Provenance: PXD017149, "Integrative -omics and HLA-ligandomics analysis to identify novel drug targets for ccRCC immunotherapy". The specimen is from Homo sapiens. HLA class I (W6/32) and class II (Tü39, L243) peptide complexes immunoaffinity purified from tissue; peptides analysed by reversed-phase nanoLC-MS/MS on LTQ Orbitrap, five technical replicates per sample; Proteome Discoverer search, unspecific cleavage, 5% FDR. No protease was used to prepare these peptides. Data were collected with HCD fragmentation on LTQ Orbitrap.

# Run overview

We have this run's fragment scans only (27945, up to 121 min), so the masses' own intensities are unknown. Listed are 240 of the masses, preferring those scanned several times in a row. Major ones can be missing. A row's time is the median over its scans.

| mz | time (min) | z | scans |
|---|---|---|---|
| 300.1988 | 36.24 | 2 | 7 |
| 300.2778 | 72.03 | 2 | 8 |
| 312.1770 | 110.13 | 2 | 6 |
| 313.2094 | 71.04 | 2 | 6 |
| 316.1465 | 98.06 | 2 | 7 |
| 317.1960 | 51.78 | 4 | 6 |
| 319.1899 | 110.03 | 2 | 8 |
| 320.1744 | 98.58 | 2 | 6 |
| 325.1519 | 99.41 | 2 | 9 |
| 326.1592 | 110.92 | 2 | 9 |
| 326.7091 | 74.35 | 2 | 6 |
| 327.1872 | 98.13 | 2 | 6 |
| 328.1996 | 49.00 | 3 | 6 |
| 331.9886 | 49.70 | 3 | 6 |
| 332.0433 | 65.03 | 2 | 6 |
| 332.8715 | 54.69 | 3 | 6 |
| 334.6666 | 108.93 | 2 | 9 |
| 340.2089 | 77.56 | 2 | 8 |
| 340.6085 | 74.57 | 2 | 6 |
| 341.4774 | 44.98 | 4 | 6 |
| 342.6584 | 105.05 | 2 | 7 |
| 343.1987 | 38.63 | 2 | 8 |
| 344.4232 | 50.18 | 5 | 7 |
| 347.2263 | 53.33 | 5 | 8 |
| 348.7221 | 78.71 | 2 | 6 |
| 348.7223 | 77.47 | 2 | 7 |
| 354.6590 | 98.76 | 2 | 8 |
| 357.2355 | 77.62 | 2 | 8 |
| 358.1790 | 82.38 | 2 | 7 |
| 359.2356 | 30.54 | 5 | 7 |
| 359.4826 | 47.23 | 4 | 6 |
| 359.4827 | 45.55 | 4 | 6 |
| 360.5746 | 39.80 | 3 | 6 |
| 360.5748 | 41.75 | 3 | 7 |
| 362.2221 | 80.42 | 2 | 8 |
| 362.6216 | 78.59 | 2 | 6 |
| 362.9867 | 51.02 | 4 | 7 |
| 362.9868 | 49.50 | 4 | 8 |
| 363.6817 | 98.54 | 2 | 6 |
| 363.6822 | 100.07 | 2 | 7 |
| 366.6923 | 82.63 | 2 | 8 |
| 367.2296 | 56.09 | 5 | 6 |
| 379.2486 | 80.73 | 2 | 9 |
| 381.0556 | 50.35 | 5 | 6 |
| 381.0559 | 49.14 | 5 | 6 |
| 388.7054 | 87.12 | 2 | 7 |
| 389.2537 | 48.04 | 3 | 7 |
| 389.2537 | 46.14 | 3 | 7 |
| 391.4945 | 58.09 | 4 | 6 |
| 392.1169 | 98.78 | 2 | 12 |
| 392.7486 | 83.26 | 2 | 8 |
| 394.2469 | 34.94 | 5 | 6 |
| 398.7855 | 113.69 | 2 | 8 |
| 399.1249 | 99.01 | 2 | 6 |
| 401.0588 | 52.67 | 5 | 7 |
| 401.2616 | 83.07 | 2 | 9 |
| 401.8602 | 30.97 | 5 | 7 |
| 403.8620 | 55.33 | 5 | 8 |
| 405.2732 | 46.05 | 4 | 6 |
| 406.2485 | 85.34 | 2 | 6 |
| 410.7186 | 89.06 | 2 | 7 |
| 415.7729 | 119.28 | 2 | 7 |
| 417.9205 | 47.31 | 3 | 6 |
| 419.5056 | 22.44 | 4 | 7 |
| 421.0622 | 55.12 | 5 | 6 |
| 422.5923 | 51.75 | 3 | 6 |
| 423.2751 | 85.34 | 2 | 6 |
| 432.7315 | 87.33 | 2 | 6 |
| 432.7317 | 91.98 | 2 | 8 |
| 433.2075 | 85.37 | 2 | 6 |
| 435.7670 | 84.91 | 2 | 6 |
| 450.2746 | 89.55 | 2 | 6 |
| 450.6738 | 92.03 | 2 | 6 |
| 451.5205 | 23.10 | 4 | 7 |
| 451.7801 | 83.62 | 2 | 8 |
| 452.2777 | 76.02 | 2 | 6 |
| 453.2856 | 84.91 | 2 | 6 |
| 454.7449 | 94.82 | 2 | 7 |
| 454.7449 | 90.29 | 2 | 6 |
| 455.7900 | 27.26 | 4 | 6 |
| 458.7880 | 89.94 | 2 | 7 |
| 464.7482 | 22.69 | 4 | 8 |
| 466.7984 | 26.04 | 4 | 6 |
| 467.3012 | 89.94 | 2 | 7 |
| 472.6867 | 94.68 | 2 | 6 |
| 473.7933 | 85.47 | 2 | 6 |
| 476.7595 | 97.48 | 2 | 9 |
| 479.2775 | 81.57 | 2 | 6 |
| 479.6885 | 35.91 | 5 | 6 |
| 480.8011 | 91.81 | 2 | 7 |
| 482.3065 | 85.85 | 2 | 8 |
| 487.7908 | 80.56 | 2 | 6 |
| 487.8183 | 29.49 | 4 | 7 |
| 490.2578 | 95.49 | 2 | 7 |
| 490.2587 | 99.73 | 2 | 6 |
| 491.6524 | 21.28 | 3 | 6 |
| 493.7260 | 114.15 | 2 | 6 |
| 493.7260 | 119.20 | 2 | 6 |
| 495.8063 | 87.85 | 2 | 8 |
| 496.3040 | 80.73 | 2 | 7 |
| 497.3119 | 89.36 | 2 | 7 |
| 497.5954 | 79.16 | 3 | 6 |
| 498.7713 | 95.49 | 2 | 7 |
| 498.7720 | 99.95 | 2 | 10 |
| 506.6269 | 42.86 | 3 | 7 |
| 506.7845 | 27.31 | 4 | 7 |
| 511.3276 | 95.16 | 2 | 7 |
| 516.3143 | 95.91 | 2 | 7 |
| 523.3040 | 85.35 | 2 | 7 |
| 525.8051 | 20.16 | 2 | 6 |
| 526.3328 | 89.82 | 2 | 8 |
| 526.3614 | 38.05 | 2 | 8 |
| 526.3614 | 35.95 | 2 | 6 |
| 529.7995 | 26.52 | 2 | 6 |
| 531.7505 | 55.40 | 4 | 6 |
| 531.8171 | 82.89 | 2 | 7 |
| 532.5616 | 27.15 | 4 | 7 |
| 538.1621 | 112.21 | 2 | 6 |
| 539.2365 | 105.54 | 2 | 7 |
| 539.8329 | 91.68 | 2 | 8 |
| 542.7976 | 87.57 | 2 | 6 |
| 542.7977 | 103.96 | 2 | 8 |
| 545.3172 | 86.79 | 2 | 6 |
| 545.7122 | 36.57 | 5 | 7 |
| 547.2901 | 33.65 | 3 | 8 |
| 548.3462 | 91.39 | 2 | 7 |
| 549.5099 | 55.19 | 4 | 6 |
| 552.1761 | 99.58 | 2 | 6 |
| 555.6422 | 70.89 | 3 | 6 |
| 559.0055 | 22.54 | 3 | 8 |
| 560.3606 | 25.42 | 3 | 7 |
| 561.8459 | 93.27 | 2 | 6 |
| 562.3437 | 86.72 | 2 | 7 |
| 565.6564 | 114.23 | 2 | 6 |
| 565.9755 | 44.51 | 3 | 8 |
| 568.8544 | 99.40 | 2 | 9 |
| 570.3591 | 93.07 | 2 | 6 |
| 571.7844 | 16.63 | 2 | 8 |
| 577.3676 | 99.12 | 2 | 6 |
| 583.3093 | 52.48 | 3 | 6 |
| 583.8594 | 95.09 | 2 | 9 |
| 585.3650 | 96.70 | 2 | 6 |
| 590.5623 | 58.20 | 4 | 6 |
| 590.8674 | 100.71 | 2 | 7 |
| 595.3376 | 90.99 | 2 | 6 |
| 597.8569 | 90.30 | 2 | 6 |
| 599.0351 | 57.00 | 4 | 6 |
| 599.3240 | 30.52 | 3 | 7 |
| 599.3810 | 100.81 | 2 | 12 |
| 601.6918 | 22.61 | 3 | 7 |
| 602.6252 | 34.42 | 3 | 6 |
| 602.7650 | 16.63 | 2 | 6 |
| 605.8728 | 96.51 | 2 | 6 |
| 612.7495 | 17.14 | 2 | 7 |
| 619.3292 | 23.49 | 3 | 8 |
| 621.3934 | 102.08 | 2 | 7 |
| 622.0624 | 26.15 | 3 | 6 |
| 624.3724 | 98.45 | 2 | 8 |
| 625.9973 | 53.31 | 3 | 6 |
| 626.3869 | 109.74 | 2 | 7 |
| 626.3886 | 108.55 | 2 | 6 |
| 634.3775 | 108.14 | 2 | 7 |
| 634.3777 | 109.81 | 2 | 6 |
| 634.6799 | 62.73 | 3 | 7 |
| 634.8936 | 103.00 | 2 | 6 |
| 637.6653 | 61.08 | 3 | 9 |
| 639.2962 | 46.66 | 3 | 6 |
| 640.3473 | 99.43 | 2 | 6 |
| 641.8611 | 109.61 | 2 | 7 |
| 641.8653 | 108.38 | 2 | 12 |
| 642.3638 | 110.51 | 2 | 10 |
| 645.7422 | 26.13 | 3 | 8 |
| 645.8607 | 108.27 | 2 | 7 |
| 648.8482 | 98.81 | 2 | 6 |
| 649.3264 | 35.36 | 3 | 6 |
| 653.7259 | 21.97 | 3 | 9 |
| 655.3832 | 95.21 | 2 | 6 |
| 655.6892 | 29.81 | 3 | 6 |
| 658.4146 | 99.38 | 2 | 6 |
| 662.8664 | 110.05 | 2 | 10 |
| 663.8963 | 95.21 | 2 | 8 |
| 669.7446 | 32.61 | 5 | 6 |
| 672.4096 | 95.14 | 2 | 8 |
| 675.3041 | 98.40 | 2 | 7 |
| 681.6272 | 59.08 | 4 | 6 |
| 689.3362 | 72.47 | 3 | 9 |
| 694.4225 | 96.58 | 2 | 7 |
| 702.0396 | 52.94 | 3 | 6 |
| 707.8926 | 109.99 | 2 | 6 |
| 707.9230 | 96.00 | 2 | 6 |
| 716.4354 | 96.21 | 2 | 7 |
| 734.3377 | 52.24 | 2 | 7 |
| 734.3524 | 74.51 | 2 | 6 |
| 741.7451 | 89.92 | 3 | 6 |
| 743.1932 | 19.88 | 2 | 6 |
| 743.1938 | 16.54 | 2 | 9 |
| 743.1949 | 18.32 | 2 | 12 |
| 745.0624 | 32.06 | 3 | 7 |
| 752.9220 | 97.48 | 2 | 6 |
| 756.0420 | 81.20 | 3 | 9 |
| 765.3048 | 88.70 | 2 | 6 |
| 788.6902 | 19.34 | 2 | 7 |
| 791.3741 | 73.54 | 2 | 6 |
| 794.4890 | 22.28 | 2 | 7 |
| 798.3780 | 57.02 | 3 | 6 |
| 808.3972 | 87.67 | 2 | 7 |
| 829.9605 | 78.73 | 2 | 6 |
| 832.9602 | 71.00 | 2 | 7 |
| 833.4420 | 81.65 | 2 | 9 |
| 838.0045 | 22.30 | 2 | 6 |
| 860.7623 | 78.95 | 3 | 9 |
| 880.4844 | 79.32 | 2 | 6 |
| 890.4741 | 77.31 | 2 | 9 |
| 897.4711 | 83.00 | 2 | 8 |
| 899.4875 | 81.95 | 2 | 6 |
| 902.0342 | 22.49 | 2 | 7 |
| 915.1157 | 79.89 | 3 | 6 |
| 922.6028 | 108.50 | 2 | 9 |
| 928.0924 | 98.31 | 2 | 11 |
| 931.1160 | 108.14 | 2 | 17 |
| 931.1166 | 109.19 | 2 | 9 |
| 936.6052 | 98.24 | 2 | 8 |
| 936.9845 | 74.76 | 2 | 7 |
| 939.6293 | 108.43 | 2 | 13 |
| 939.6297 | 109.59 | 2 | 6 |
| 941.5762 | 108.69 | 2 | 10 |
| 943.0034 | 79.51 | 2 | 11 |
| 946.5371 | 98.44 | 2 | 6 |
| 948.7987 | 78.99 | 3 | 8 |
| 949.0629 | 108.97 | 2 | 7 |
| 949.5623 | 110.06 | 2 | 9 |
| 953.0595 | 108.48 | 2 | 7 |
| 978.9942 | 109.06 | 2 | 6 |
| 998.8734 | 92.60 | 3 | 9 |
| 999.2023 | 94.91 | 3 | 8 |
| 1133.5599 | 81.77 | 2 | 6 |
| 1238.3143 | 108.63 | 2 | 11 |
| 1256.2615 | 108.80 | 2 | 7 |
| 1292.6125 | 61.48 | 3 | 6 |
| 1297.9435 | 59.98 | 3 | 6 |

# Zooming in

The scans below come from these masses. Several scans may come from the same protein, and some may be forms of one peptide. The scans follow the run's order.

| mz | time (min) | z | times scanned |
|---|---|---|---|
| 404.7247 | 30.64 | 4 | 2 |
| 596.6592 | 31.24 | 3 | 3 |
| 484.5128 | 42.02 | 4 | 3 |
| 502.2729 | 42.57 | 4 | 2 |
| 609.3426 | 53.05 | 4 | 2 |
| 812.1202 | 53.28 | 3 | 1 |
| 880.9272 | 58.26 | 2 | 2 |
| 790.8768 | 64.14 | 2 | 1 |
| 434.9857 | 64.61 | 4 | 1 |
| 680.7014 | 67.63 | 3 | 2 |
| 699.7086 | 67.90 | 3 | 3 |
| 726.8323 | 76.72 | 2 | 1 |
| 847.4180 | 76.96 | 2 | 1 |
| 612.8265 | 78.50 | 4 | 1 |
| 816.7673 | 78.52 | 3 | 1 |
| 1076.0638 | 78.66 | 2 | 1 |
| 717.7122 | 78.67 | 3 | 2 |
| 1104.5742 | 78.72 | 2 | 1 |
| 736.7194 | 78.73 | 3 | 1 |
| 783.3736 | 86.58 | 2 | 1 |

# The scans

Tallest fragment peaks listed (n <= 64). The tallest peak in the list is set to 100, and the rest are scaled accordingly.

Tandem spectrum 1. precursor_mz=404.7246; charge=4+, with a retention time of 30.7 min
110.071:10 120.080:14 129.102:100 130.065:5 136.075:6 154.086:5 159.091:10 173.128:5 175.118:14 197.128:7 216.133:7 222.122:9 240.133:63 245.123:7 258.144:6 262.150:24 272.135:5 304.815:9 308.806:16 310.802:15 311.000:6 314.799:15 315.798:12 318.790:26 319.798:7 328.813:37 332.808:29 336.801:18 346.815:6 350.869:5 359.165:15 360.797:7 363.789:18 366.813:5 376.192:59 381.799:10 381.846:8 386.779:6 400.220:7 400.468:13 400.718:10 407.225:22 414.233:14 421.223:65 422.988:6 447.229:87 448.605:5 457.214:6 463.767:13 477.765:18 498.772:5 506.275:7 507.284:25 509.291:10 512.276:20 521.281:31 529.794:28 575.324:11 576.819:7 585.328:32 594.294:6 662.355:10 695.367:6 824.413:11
Candidates, best first:
- NRRVWELSKANSR: very high
What each peak is: 159.091 immonium W | 175.118 y1 | 216.133 int SK | 245.123 y2-17 | 262.150 y2 | 359.165 y3-17 | 376.192 y3 | 400.220 p-18^4+ | 400.468 p-17^4+ | 400.718 p-17^4+ 13C | 414.233 b10^3+ | 421.223 b6^2+ | 447.229 y4 | 477.765 b7^2+ | 509.291 b4-17 | 512.276 b8-18^2+ | 521.281 b8^2+ | 575.324 y5 | 576.819 b9-17^2+ | 585.328 b9^2+ | 662.355 y6 | 695.367 b5-17 | 824.413 b6-17

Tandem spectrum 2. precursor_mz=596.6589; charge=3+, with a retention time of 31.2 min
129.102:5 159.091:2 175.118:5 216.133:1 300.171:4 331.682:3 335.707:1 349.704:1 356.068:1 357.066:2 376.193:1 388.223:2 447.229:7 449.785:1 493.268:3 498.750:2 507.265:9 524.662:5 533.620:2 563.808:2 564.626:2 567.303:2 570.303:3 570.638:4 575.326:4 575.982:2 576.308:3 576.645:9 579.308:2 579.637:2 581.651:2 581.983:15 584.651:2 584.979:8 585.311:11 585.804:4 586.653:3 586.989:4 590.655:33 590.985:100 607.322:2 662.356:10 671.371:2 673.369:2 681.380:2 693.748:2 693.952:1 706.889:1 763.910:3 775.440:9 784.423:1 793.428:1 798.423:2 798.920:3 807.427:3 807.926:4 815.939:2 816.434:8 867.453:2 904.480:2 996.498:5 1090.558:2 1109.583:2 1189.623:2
Compared with scan 1, this peptide measures about 172.09 Da heavier. The peaks in common include that scan's y1, y3, y4, y5 and y6. Moved by the same mass, divided by the ion's charge: that scan's b6^2+ to 507.265 (b8^2+ here), b7^2+ to 563.808 (b9^2+ here), b8^2+ to 607.322 (b10^2+ here), b9^2+ to 671.371 (b11^2+ here).
Candidates, best first:
- ATNRRVWELSKANSR: very high
What each peak is: 159.091 immonium W | 175.118 y1 | 216.133 int SK | 300.171 b5^2+ | 331.682 y6^2+ | 349.704 b6^2+ | 376.193 y3 | 388.223 y7^2+ | 447.229 y4 | 498.750 b8-17^2+ | 507.265 b8^2+ | 563.808 b9^2+ | 575.326 y5 | 590.655 p-18^3+ | 590.985 p-17^3+ | 607.322 b10^2+ | 662.356 y6 | 671.371 b11^2+ | 673.369 y11^2+ | 681.380 b6-17 | 706.889 b12^2+ | 763.910 b13^2+ | 775.440 y7 | 798.423 b14-18^2+ | 798.920 b14-17^2+ | 807.427 b14^2+ | 807.926 b14^2+ 13C | 867.453 b7-17 | 904.480 y8 | 996.498 b8-17 | 1090.558 y9 | 1109.583 b9-17 | 1189.623 y10

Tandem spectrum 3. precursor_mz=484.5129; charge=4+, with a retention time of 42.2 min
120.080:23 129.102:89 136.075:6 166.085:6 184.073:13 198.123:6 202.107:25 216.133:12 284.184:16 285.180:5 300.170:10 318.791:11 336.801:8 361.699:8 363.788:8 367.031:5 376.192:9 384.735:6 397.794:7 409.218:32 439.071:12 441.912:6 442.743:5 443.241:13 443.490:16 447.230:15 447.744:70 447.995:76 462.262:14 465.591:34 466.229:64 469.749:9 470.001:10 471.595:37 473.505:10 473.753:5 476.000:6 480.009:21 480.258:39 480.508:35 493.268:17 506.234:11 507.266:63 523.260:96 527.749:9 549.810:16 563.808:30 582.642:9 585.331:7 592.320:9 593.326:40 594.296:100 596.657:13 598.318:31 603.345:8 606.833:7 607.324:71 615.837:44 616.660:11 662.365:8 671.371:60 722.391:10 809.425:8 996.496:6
Compared with scan 2, the neutral mass is about 147.07 Da heavier. The peaks in common include scan 2's b5^2+, b8^2+, b9^2+, b10^2+ and b11^2+. Shifted by that mass: that scan's y3 to 523.260 (y4 here), y4 to 594.296 (y5 here), y5 to 722.391 (y6 here), y6 to 809.425 (y7 here).
Candidates, best first:
- ATNRRVWELSKANSRF: very high
What each peak is: 120.080 immonium F | 166.085 y1 | 198.123 int SK-18 | 216.133 int SK | 300.170 b5^2+ | 361.699 y6^2+ | 409.218 y3 | 442.743 b7^2+ | 471.595 b12^3+ | 480.009 p-18^4+ | 480.258 p-17^4+ | 480.508 p-17^4+ 13C | 506.234 y4-17 | 507.266 b8^2+ | 523.260 y4 | 563.808 b9^2+ | 594.296 y5 | 598.318 b10-18^2+ | 607.324 b10^2+ | 662.365 b11-18^2+ | 671.371 b11^2+ | 722.391 y6 | 809.425 y7 | 996.496 b8-17

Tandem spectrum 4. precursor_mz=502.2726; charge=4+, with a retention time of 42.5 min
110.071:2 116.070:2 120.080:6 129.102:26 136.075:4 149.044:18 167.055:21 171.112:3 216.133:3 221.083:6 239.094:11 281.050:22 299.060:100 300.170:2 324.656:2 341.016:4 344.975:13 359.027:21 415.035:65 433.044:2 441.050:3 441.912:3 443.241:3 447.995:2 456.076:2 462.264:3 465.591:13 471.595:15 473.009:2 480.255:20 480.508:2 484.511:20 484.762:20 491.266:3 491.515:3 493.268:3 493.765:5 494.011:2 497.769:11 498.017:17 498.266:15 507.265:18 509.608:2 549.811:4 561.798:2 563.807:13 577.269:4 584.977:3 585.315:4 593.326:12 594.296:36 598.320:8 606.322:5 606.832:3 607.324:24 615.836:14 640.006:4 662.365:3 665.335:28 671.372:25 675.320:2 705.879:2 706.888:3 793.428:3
Relative to scan 3, the neutral mass is about 71.04 Da heavier. Recurring here: that scan's b5^2+, b8^2+, b9^2+, b10^2+, b11^2+ and b12^3+. Moved by the same mass: that scan's y3 to 480.255 (y4 here), y4 to 594.296 (y5 here), y5 to 665.335 (y6 here), y6 to 793.428 (y7 here).
Candidates, best first:
- ATNRRVWELSKANSRFA: very high
What each peak is: 120.080 immonium F | 300.170 b5^2+ | 324.656 y6-17^2+ | 471.595 b12^3+ | 480.255 y4 | 484.511 y16^4+ | 484.762 y16^4+ 13C | 497.769 p-18^4+ | 498.017 p-17^4+ | 498.266 p-17^4+ 13C | 507.265 b8^2+ | 509.608 b13^3+ | 561.798 y10^2+ | 563.807 b9^2+ | 577.269 y5-17 | 594.296 y5 | 598.320 b10-18^2+ | 607.324 b10^2+ | 662.365 b11-18^2+ | 665.335 y6 | 671.372 b11^2+ | 706.888 b12^2+ | 793.428 y7

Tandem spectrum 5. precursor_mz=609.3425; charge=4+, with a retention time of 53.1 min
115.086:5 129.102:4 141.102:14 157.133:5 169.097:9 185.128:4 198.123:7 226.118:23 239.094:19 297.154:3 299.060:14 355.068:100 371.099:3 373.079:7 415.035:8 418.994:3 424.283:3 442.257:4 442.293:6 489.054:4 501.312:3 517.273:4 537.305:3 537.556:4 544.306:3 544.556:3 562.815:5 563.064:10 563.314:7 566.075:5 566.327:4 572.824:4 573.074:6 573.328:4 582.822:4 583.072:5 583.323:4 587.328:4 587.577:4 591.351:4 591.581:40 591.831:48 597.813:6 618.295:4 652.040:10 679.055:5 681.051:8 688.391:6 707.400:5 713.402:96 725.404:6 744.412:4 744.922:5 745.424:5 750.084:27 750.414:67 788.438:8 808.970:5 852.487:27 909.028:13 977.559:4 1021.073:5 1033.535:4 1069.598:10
Candidates, best first:
- APQPSHISKYILRWRPKNSVG: high
What each peak is: 141.102 a2 | 169.097 b2 | 297.154 b3 | 583.323 y6-18 | 591.581 y20^4+ | 591.831 y20^4+ 13C | 618.295 b6 | 652.040 y16^3+ | 681.051 y17^3+ | 713.402 y18^3+ | 744.922 y12^2+ | 745.424 y12^2+ 13C | 788.438 y20^3+ | 808.970 y13^2+ | 852.487 y14^2+ | 909.028 y15^2+ | 977.559 y16^2+ | 1021.073 y17^2+ | 1069.598 y18^2+

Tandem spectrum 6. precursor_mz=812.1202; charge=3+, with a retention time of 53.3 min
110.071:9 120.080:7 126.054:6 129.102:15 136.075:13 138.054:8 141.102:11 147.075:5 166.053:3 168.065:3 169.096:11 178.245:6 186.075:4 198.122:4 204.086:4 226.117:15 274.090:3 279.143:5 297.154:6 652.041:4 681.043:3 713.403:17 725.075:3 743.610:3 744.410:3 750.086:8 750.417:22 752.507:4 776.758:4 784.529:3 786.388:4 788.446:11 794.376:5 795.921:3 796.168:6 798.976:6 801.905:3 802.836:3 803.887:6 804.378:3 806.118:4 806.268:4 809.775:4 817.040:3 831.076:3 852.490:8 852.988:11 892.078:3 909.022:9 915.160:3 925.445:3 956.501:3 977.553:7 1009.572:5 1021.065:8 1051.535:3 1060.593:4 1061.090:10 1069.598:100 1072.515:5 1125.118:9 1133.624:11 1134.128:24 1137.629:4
Same neutral mass as scan 5, in a different charge state and at about the same time. Shared peaks include scan 5's b2, b3, y14^2+, y15^2+, y16^2+, y17^2+, y18^2+ and y18^3+.
Candidates, best first:
- APQPSHISKYILRWRPKNSVG: high
What each peak is: 110.071 immonium H | 136.075 immonium Y | 141.102 a2 | 169.096 b2 | 198.122 int PQ-28 | 226.117 int PQ | 279.143 b3-18 | 297.154 b3 | 713.403 y18^3+ | 806.118 p-18^3+ | 852.490 y14^2+ | 852.988 y14^2+ 13C | 909.022 y15^2+ | 977.553 y16^2+ | 1021.065 y17^2+ | 1060.593 y18-18^2+ | 1061.090 y18-17^2+ | 1069.598 y18^2+ | 1125.118 y19-17^2+ | 1133.624 y19^2+ | 1134.128 y19^2+ 13C

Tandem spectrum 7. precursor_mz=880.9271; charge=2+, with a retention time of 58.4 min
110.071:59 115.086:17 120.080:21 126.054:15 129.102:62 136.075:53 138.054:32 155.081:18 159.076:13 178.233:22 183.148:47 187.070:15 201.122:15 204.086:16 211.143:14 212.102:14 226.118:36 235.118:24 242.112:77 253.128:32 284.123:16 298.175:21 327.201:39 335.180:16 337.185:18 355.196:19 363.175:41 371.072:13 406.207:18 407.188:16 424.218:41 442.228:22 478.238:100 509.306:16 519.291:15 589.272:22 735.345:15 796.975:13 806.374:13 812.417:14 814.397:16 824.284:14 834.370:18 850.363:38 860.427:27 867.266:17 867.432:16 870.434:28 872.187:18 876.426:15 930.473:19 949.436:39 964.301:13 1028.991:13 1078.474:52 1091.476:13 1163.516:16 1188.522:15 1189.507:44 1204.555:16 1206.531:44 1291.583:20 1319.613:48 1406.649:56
Candidates, best first:
- SGPLSLQEVDEQPQHP: very high
What each peak is: 110.071 immonium H | 155.081 int GP | 183.148 int PL-28 | 201.122 int LS | 211.143 int PL | 226.118 int QP | 235.118 y2-18 | 242.112 b3 | 253.128 y2 | 298.175 int PLS | 327.201 a4 | 337.185 b4-18 | 355.196 b4 | 363.175 y3-18 | 424.218 b5-18 | 442.228 b5 | 478.238 y4 | 589.272 y5-17 | 735.345 y6 | 812.417 b8 | 850.363 y7 | 949.436 y8 | 1078.474 y9 | 1188.522 y10-18 | 1189.507 y10-17 | 1206.531 y10 | 1319.613 y11 | 1406.649 y12

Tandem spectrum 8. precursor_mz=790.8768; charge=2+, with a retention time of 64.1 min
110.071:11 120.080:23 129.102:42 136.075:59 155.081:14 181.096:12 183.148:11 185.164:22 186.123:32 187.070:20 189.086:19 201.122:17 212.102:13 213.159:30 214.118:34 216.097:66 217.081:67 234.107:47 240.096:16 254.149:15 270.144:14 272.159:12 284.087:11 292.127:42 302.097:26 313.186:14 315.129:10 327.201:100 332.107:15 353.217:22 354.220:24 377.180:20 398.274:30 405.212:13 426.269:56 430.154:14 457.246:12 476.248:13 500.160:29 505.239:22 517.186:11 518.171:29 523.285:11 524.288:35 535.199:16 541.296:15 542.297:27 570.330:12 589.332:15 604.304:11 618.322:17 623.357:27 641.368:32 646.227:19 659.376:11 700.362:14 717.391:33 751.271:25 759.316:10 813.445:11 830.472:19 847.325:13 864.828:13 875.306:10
Candidates, best first:
- IVNVYQISEDGEQS: very high
What each peak is: 136.075 immonium Y | 185.164 a2 | 186.123 int VN-28 | 187.070 int GE | 201.122 int IS | 213.159 b2 | 214.118 int VN | 216.097 y2-18 | 217.081 y2-17 | 234.107 y2 | 284.087 int EDG-18 | 292.127 int YQ | 302.097 int EDG | 313.186 int VNV | 315.129 int GEQ | 327.201 b3 | 332.107 int SED | 377.180 int NVY | 398.274 a4 | 405.212 int YQI | 426.269 b4 | 430.154 int DGEQ | 476.248 int VNVY | 505.239 int NVYQ | 517.186 y5-18 | 518.171 y5-17 | 535.199 y5 | 589.332 b5 | 646.227 y6-18 | 700.362 b6-17 | 717.391 b6 | 751.271 y7 | 813.445 b7-17 | 830.472 b7 | 847.325 y8-17

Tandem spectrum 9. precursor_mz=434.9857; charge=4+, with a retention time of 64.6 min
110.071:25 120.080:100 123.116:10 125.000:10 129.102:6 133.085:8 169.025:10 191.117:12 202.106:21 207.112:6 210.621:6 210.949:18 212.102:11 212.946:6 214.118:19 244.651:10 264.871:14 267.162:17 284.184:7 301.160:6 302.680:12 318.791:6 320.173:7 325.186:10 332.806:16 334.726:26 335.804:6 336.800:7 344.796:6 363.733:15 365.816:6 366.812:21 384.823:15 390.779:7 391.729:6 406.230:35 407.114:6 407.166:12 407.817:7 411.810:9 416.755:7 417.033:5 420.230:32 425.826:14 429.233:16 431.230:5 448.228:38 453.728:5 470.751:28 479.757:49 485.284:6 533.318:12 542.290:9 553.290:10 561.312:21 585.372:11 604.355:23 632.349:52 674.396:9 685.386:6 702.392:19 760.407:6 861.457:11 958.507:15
Candidates, best first:
- GRSFLAFPTLRAYHT: very high
What each peak is: 110.071 immonium H | 120.080 immonium F | 301.160 b3 | 320.173 y8^3+ | 420.230 a4 | 431.230 y7^2+ | 448.228 b4 | 470.751 y8-18^2+ | 479.757 y8^2+ | 533.318 a5 | 553.290 y9^2+ | 561.312 b5 | 604.355 a6 | 632.349 b6 | 702.392 int PTLRAY | 760.407 y6 | 861.457 y7 | 958.507 y8

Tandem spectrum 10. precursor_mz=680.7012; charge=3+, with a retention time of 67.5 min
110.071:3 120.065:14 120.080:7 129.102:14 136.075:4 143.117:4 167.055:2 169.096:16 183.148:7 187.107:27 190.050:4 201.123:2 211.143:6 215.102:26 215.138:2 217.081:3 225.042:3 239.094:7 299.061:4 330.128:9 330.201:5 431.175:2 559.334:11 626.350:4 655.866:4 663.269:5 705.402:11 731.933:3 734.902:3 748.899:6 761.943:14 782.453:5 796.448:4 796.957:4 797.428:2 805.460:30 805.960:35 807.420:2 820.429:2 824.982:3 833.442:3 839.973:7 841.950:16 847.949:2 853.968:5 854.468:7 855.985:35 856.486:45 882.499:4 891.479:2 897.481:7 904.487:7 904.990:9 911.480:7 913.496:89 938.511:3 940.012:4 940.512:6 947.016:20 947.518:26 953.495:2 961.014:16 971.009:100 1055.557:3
Candidates, best first:
- VDDTSIVVRWSRPQAPIT: very high
What each peak is: 120.065 y1 | 169.096 int AP | 183.148 int PI-28 | 187.107 a2 | 201.123 int SI | 211.143 int PI | 215.102 b2 | 215.138 y2-18 | 217.081 int DT | 330.128 b3 | 330.201 y3 | 431.175 b4 | 626.350 y6 | 655.866 y11^2+ | 705.402 y12^2+ | 761.943 y13^2+ | 782.453 y7 | 796.448 y14-18^2+ | 796.957 y14-18^2+ 13C | 805.460 y14^2+ | 805.960 y14^2+ 13C | 820.429 b14^2+ | 855.985 y15^2+ | 856.486 y15^2+ 13C | 904.990 y16-17^2+ | 913.496 y16^2+ | 961.014 b17^2+ | 971.009 y17^2+ | 1055.557 y9

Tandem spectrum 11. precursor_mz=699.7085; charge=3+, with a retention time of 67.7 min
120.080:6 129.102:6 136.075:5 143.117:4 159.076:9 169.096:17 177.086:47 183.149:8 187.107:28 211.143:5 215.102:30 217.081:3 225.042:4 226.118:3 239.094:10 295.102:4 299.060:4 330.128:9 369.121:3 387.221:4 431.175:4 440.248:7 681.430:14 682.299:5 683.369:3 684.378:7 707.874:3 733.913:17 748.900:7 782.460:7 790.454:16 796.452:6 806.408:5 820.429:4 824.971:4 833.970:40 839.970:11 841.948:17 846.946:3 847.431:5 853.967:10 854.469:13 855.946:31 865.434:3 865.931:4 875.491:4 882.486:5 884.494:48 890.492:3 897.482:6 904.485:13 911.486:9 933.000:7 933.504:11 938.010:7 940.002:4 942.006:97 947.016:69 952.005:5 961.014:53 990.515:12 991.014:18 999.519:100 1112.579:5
Compared with scan 10, this peptide measures about 57.02 Da heavier. The peaks in common include that scan's b2, b3, b4, b14^2+ and b17^2+. Shifted by that mass, divided by the ion's charge: scan 10's y1 to 177.086 (y2 here), y3 to 387.221 (y4 here), y6 to 683.369 (y7 here), y9 to 1112.579 (y10 here), y11^2+ to 684.378 (y12^2+ here).
Candidates, best first:
- VDDTSIVVRWSRPQAPITG: very high
What each peak is: 159.076 y2-18 | 169.096 int AP | 177.086 y2 | 183.149 int PI-28 | 187.107 a2 | 211.143 int PI | 215.102 b2 | 217.081 int DT | 226.118 int PQ | 330.128 b3 | 387.221 y4 | 431.175 b4 | 440.248 y5-18 | 683.369 y7 | 684.378 y12^2+ | 707.874 b12^2+ | 733.913 y13^2+ | 790.454 y14^2+ | 820.429 b14^2+ | 824.971 y15-18^2+ | 833.970 y15^2+ | 846.946 b15-18^2+ | 847.431 b15-17^2+ | 855.946 b15^2+ | 875.491 y16-18^2+ | 884.494 y16^2+ | 933.000 y17-18^2+ | 933.504 y17-18^2+ 13C | 942.006 y17^2+ | 952.005 b17-18^2+ | 961.014 b17^2+ | 990.515 y18-18^2+ | 991.014 y18-17^2+ | 999.519 y18^2+ | 1112.579 y10

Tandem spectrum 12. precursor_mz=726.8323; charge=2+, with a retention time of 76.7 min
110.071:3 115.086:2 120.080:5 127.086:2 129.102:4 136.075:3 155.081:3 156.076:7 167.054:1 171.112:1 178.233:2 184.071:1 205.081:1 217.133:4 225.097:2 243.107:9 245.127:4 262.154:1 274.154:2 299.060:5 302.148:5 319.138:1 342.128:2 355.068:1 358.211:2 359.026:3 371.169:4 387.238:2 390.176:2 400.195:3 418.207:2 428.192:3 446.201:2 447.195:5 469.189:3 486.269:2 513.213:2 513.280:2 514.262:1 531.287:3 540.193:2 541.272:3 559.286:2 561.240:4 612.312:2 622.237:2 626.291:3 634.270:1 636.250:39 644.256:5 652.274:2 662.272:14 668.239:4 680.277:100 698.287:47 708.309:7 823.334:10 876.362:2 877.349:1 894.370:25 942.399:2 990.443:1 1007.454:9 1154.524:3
Candidates, best first:
- GSGPFLADFNGFSH: very high
What each peak is: 110.071 immonium H | 120.080 immonium F | 156.076 y1 | 184.071 b3-18 | 225.097 y2-18 | 243.107 y2 | 302.148 int GPF | 319.138 int FNG | 358.211 int PFL | 390.176 y3 | 418.207 a5 | 428.192 b5-18 | 446.201 b5 | 447.195 y4 | 531.287 a6 | 541.272 b6-18 | 559.286 b6 | 561.240 y5 | 612.312 b7-18 | 626.291 y11^2+ | 708.309 y6 | 823.334 y7 | 876.362 y8-18 | 877.349 y8-17 | 894.370 y8 | 1007.454 y9 | 1154.524 y10

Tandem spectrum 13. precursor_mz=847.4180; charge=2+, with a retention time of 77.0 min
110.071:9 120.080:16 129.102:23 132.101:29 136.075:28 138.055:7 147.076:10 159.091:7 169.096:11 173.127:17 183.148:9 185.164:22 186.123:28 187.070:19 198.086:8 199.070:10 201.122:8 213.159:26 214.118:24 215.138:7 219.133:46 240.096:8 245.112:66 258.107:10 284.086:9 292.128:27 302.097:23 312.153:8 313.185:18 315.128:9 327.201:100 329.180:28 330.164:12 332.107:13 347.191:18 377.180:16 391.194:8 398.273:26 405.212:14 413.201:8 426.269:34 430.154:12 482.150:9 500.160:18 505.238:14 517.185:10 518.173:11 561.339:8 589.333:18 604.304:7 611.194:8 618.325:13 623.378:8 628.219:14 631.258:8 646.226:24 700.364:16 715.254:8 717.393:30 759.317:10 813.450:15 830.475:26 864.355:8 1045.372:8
Relative to scan 8, the neutral mass is about 113.08 Da heavier. Shared peaks include that scan's b2, b3, b4, b5, b6 and b7. Moved by the same mass: that scan's y2 to 347.191 (y3 here), y7 to 864.355 (y8 here).
Candidates, best first:
- IVNVYQISEDGEQSL: very high
What each peak is: 132.101 y1 | 136.075 immonium Y | 185.164 a2 | 186.123 int VN-28 | 187.070 int GE | 201.122 y2-18 | 213.159 b2 | 214.118 int VN | 219.133 y2 | 240.096 int EQ-18 | 258.107 int EQ | 284.086 int EDG-18 | 292.128 int YQ | 302.097 int EDG | 313.185 int VNV | 315.128 int GEQ | 327.201 b3 | 329.180 y3-18 | 330.164 y3-17 | 332.107 int SED | 347.191 y3 | 377.180 int NVY | 391.194 int VYQ | 398.273 a4 | 405.212 int YQI | 426.269 b4 | 430.154 int DGEQ | 505.238 int NVYQ | 561.339 a5 | 589.333 b5 | 631.258 y6-17 | 700.364 b6-17 | 717.393 b6 | 759.317 y7-18 | 813.450 b7-17 | 830.475 b7 | 864.355 y8

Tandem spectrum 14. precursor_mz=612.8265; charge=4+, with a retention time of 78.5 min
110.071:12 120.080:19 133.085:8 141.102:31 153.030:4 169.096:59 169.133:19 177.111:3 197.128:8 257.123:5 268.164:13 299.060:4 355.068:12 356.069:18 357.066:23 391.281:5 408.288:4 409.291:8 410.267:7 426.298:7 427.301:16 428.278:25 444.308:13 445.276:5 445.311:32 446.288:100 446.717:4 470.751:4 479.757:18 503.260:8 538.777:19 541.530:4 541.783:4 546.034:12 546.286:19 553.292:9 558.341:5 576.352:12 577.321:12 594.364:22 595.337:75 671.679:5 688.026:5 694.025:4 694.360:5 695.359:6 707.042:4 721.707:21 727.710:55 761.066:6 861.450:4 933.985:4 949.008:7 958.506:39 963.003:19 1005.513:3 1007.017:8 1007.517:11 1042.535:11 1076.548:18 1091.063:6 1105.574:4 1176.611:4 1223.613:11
Compared with scan 9, this peptide measures about 711.36 Da heavier. The peaks in common include that scan's y7, y8, y8^2+ and y9^2+.
Candidates, best first:
- APVPAFEGRSFLAFPTLRAYHT: high
What each peak is: 110.071 immonium H | 120.080 immonium F | 141.102 a2 | 169.096 b2 | 257.123 y2 | 268.164 b3 | 470.751 y8-18^2+ | 479.757 y8^2+ | 546.034 y19^4+ | 546.286 y19^4+ 13C | 553.292 y9^2+ | 671.679 y17^3+ | 695.359 y18^3+ | 727.710 y19^3+ | 861.450 y7 | 958.506 y8 | 1007.017 y17^2+ | 1007.517 y17^2+ 13C | 1042.535 y18^2+ | 1091.063 y19^2+ | 1105.574 y9 | 1176.611 y10

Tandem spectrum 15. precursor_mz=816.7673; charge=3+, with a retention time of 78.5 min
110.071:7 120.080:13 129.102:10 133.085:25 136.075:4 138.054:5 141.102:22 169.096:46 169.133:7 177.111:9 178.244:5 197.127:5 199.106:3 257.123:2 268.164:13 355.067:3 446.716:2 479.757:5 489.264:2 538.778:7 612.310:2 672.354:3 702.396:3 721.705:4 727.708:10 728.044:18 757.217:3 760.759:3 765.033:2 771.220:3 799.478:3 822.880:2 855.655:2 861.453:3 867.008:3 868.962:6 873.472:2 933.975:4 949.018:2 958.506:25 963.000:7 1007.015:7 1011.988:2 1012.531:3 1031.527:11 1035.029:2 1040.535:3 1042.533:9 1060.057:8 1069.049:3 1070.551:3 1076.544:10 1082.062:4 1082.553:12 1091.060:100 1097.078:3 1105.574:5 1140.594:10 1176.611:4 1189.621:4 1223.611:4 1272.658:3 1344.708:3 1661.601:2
Same neutral mass as scan 14, in a different charge state and at about the same time. The peaks in common include that scan's y8, y8^2+, y9, y10, y17^2+, y18^2+, y19^2+ and y19^3+.
Candidates, best first:
- APVPAFEGRSFLAFPTLRAYHT: very high
What each peak is: 110.071 immonium H | 120.080 immonium F | 136.075 immonium Y | 141.102 a2 | 169.096 b2 | 169.133 int PV-28 | 197.127 int PV | 199.106 int PT | 257.123 y2 | 268.164 b3 | 479.757 y8^2+ | 672.354 b13^2+ | 727.708 y19^3+ | 728.044 y19^3+ 13C | 861.453 y7 | 868.962 y15^2+ | 958.506 y8 | 1007.015 y17^2+ | 1042.533 y18^2+ | 1082.062 y19-18^2+ | 1082.553 y19-17^2+ | 1091.060 y19^2+ | 1105.574 y9 | 1140.594 y20^2+ | 1176.611 y10 | 1272.658 b12

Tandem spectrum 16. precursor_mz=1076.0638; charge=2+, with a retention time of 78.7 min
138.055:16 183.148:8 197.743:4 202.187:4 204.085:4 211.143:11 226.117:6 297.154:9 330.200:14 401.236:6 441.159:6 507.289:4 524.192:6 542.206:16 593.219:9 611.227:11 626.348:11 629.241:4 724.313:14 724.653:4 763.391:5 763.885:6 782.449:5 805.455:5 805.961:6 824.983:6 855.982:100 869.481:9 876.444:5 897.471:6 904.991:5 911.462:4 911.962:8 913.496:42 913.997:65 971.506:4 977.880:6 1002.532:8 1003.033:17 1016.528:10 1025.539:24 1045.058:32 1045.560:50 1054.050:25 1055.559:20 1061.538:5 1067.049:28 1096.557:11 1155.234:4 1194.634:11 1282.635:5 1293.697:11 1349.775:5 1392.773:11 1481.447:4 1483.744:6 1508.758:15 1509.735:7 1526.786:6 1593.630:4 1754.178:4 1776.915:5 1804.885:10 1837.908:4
Relative to scan 10, this peptide measures about 111.03 Da heavier. Recurring here: that scan's y3, y6, y7, y9, y14^2+, y15^2+ and y16^2+. Moved by the same mass, divided by the ion's charge: that scan's b3 to 441.159 (b4 here), b4 to 542.206 (b5 here), b17^2+ to 1016.528 (b18^2+ here).
Candidates, best first:
- [Gln->pyro-Glu]-QVDDTSIVVRWSRPQAPIT: very high
What each peak is: 183.148 int PI-28 | 211.143 int PI | 226.117 int PQ | 297.154 int PQA | 330.200 y3 | 401.236 y4 | 441.159 b4 | 507.289 int PQAPI | 524.192 b5-18 | 542.206 b5 | 611.227 b6-18 | 626.348 y6 | 629.241 b6 | 724.313 b7-18 | 763.391 b13^2+ | 782.449 y7 | 805.455 y14^2+ | 805.961 y14^2+ 13C | 855.982 y15^2+ | 869.481 y8 | 911.462 b16^2+ | 911.962 b16^2+ 13C | 913.496 y16^2+ | 913.997 y16^2+ 13C | 1016.528 b18^2+ | 1055.559 y9 | 1067.049 p-18^2+ | 1096.557 b10 | 1194.634 y10-17 | 1282.635 b11 | 1293.697 y11-17 | 1392.773 y12-17 | 1804.885 b16-17

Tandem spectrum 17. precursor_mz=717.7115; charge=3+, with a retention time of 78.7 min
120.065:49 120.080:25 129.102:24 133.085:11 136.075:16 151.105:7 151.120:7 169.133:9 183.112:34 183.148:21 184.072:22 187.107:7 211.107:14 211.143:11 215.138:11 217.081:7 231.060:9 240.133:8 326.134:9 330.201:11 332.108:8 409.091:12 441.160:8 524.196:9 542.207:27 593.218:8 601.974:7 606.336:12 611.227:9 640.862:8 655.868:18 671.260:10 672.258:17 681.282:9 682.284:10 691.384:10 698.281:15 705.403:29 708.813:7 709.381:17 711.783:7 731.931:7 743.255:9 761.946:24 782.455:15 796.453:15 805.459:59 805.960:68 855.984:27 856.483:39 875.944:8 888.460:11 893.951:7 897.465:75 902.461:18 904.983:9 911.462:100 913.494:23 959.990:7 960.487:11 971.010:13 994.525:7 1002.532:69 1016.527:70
Same neutral mass as scan 16, at another charge and at about the same time. Recurring here: scan 16's b5, b16^2+, b18^2+, y3, y7, y14^2+, y15^2+ and y16^2+.
Candidates, best first:
- [Gln->pyro-Glu]-QVDDTSIVVRWSRPQAPIT: very high
What each peak is: 120.065 y1 | 183.112 a2 | 183.148 int PI-28 | 211.107 b2 | 211.143 int PI | 215.138 y2-18 | 217.081 int DT | 231.060 int DD | 326.134 b3 | 330.201 y3 | 332.108 int DDT | 441.160 b4 | 524.196 b5-18 | 542.207 b5 | 606.336 y10^2+ | 611.227 b6-18 | 655.868 y11^2+ | 705.403 y12^2+ | 761.946 y13^2+ | 782.455 y7 | 796.453 y14-18^2+ | 805.459 y14^2+ | 805.960 y14^2+ 13C | 855.984 y15^2+ | 856.483 y15^2+ 13C | 875.944 b15^2+ | 902.461 b16-18^2+ | 904.983 y16-17^2+ | 911.462 b16^2+ | 913.494 y16^2+ | 959.990 b17^2+ | 960.487 b17^2+ 13C | 971.010 y17^2+ | 1016.527 b18^2+

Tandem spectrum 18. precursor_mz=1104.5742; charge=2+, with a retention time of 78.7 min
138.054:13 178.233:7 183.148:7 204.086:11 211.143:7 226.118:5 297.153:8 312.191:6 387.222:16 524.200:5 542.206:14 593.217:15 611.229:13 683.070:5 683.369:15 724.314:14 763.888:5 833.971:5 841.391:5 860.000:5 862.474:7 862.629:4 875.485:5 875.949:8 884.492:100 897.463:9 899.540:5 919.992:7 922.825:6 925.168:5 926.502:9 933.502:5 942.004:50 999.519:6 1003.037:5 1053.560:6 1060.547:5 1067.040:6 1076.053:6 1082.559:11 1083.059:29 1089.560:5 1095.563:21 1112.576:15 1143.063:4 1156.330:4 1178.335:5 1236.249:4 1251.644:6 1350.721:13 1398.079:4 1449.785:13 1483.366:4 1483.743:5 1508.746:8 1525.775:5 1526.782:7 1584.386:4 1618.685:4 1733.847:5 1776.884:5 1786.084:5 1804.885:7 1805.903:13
Against scan 16, this peptide measures about 57.02 Da heavier. Shared peaks include scan 16's b5. Shifted by that mass, divided by the ion's charge: scan 16's y3 to 387.222 (y4 here), y6 to 683.369 (y7 here), y8 to 926.502 (y9 here), y9 to 1112.576 (y10 here), y14^2+ to 833.971 (y15^2+ here).
Candidates, best first:
- [Gln->pyro-Glu]-QVDDTSIVVRWSRPQAPITG: very high
What each peak is: 183.148 int PI-28 | 211.143 int PI | 226.118 int PQ | 297.153 int PQA | 312.191 int PIT | 387.222 y4 | 524.200 b5-18 | 542.206 b5 | 611.229 b6-18 | 683.369 y7 | 724.314 b7-18 | 833.971 y15^2+ | 841.391 b8 | 875.485 y16-18^2+ | 875.949 b15^2+ | 884.492 y16^2+ | 926.502 y9 | 942.004 y17^2+ | 999.519 y18^2+ | 1095.563 p-18^2+ | 1112.576 y10 | 1251.644 y11-17 | 1350.721 y12-17 | 1449.785 y13-17 | 1508.746 b13-17 | 1525.775 b13 | 1526.782 b13 13C | 1733.847 b15-17 | 1804.885 b16-17 | 1805.903 b16-17 13C

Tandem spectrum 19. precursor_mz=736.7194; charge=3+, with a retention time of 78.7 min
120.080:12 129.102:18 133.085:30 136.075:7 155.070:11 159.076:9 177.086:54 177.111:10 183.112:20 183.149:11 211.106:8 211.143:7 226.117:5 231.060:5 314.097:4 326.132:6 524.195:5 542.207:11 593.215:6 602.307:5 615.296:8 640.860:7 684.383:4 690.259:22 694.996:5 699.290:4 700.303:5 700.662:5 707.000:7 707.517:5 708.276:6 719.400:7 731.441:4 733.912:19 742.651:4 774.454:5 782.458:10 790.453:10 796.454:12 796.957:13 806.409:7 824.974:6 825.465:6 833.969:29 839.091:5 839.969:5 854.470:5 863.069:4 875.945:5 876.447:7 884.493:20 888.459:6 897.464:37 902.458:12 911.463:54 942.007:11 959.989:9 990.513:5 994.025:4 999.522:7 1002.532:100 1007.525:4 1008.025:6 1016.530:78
The same neutral mass as scan 18, in a different charge state and at about the same time. Shared peaks include scan 18's b5, b15^2+, y15^2+, y16^2+, y17^2+ and y18^2+.
Candidates, best first:
- [Gln->pyro-Glu]-QVDDTSIVVRWSRPQAPITG: very high
What each peak is: 159.076 y2-18 | 177.086 y2 | 183.112 a2 | 183.149 int PI-28 | 211.106 b2 | 211.143 int PI | 226.117 int PQ | 231.060 int DD | 326.132 b3 | 524.195 b5-18 | 542.207 b5 | 684.383 y12^2+ | 733.912 y13^2+ | 790.453 y14^2+ | 833.969 y15^2+ | 875.945 b15^2+ | 876.447 b15^2+ 13C | 884.493 y16^2+ | 902.458 b16-18^2+ | 911.463 b16^2+ | 942.007 y17^2+ | 959.989 b17^2+ | 990.513 y18-18^2+ | 999.522 y18^2+ | 1007.525 b18-18^2+ | 1008.025 b18-17^2+ | 1016.530 b18^2+

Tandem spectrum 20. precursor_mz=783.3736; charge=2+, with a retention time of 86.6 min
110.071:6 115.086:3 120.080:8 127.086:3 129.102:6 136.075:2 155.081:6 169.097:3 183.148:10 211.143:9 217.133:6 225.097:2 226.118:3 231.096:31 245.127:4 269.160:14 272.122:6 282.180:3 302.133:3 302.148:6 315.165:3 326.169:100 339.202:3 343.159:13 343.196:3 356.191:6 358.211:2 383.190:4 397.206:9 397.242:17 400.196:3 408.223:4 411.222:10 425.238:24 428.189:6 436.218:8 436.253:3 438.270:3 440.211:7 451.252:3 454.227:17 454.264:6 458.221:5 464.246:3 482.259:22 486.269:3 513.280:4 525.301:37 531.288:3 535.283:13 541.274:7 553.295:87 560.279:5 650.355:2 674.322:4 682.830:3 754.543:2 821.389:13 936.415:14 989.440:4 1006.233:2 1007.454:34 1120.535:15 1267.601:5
Against scan 12, the neutral mass is about 113.08 Da heavier. Shifted by that mass: that scan's y1 to 269.160 (y2 here), y2 to 356.191 (y3 here), y4 to 560.279 (y5 here), y5 to 674.322 (y6 here), y6 to 821.389 (y7 here).
Candidates, best first:
- GSGPFLADFNGFSHL: very high
What each peak is: 110.071 immonium H | 120.080 immonium F | 269.160 y2 | 302.148 int GPF | 356.191 y3 | 358.211 int PFL | 428.189 b5-18 | 541.274 b6-18 | 560.279 y5 | 674.322 y6 | 682.830 y12^2+ | 821.389 y7 | 936.415 y8 | 1007.454 y9 | 1120.535 y10 | 1267.601 y11

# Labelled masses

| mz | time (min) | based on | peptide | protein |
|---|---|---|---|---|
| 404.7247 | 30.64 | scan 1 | NRRVWELSKANSR | SERPINC1 |
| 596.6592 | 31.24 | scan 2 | ATNRRVWELSKANSR | SERPINC1 |
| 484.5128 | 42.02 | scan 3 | ATNRRVWELSKANSRF | SERPINC1 |
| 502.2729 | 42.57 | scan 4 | ATNRRVWELSKANSRFA | SERPINC1 |
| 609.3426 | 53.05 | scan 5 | APQPSHISKYILRWRPKNSVG | FN1 |
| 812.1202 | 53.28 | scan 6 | APQPSHISKYILRWRPKNSVG | FN1 |
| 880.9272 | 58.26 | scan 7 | SGPLSLQEVDEQPQHP | PEBP1 |
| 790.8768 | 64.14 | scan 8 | IVNVYQISEDGEQS | FN1 |
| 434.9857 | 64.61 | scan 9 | GRSFLAFPTLRAYHT | AGRN |
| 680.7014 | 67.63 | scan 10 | VDDTSIVVRWSRPQAPIT | FN1 |
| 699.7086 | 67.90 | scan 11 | VDDTSIVVRWSRPQAPITG | FN1 |
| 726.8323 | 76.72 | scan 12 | GSGPFLADFNGFSH | AGRN |
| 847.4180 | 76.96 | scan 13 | IVNVYQISEDGEQSL | FN1 |
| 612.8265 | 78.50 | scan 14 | APVPAFEGRSFLAFPTLRAYHT | AGRN |
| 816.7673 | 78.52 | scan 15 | APVPAFEGRSFLAFPTLRAYHT | AGRN |
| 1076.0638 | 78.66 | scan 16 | [Gln->pyro-Glu]-QVDDTSIVVRWSRPQAPIT | FN1 |
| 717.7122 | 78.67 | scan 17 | [Gln->pyro-Glu]-QVDDTSIVVRWSRPQAPIT | FN1 |
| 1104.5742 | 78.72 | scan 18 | [Gln->pyro-Glu]-QVDDTSIVVRWSRPQAPITG | FN1 |
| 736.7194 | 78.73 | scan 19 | [Gln->pyro-Glu]-QVDDTSIVVRWSRPQAPITG | FN1 |
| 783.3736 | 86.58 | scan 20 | GSGPFLADFNGFSHL | AGRN |

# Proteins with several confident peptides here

- Scans 1, 2, 3 and 4: 4 peptides of Antithrombin-III (SERPINC1, P01008). These scans cover residues 75-91 of its 464 residues.
- Scans 5, 6, 8, 10, 11, 13, 16, 17, 18 and 19: 7 peptides of Fibronectin (FN1, P02751). These scans cover residues 632-652, 787-801 and 821-840 of its 2477 residues.
- Scans 9, 12, 14, 15 and 20: 4 peptides of Agrin (AGRN, O00468). These scans cover residues 1372-1393 and 1632-1646 of its 2068 residues.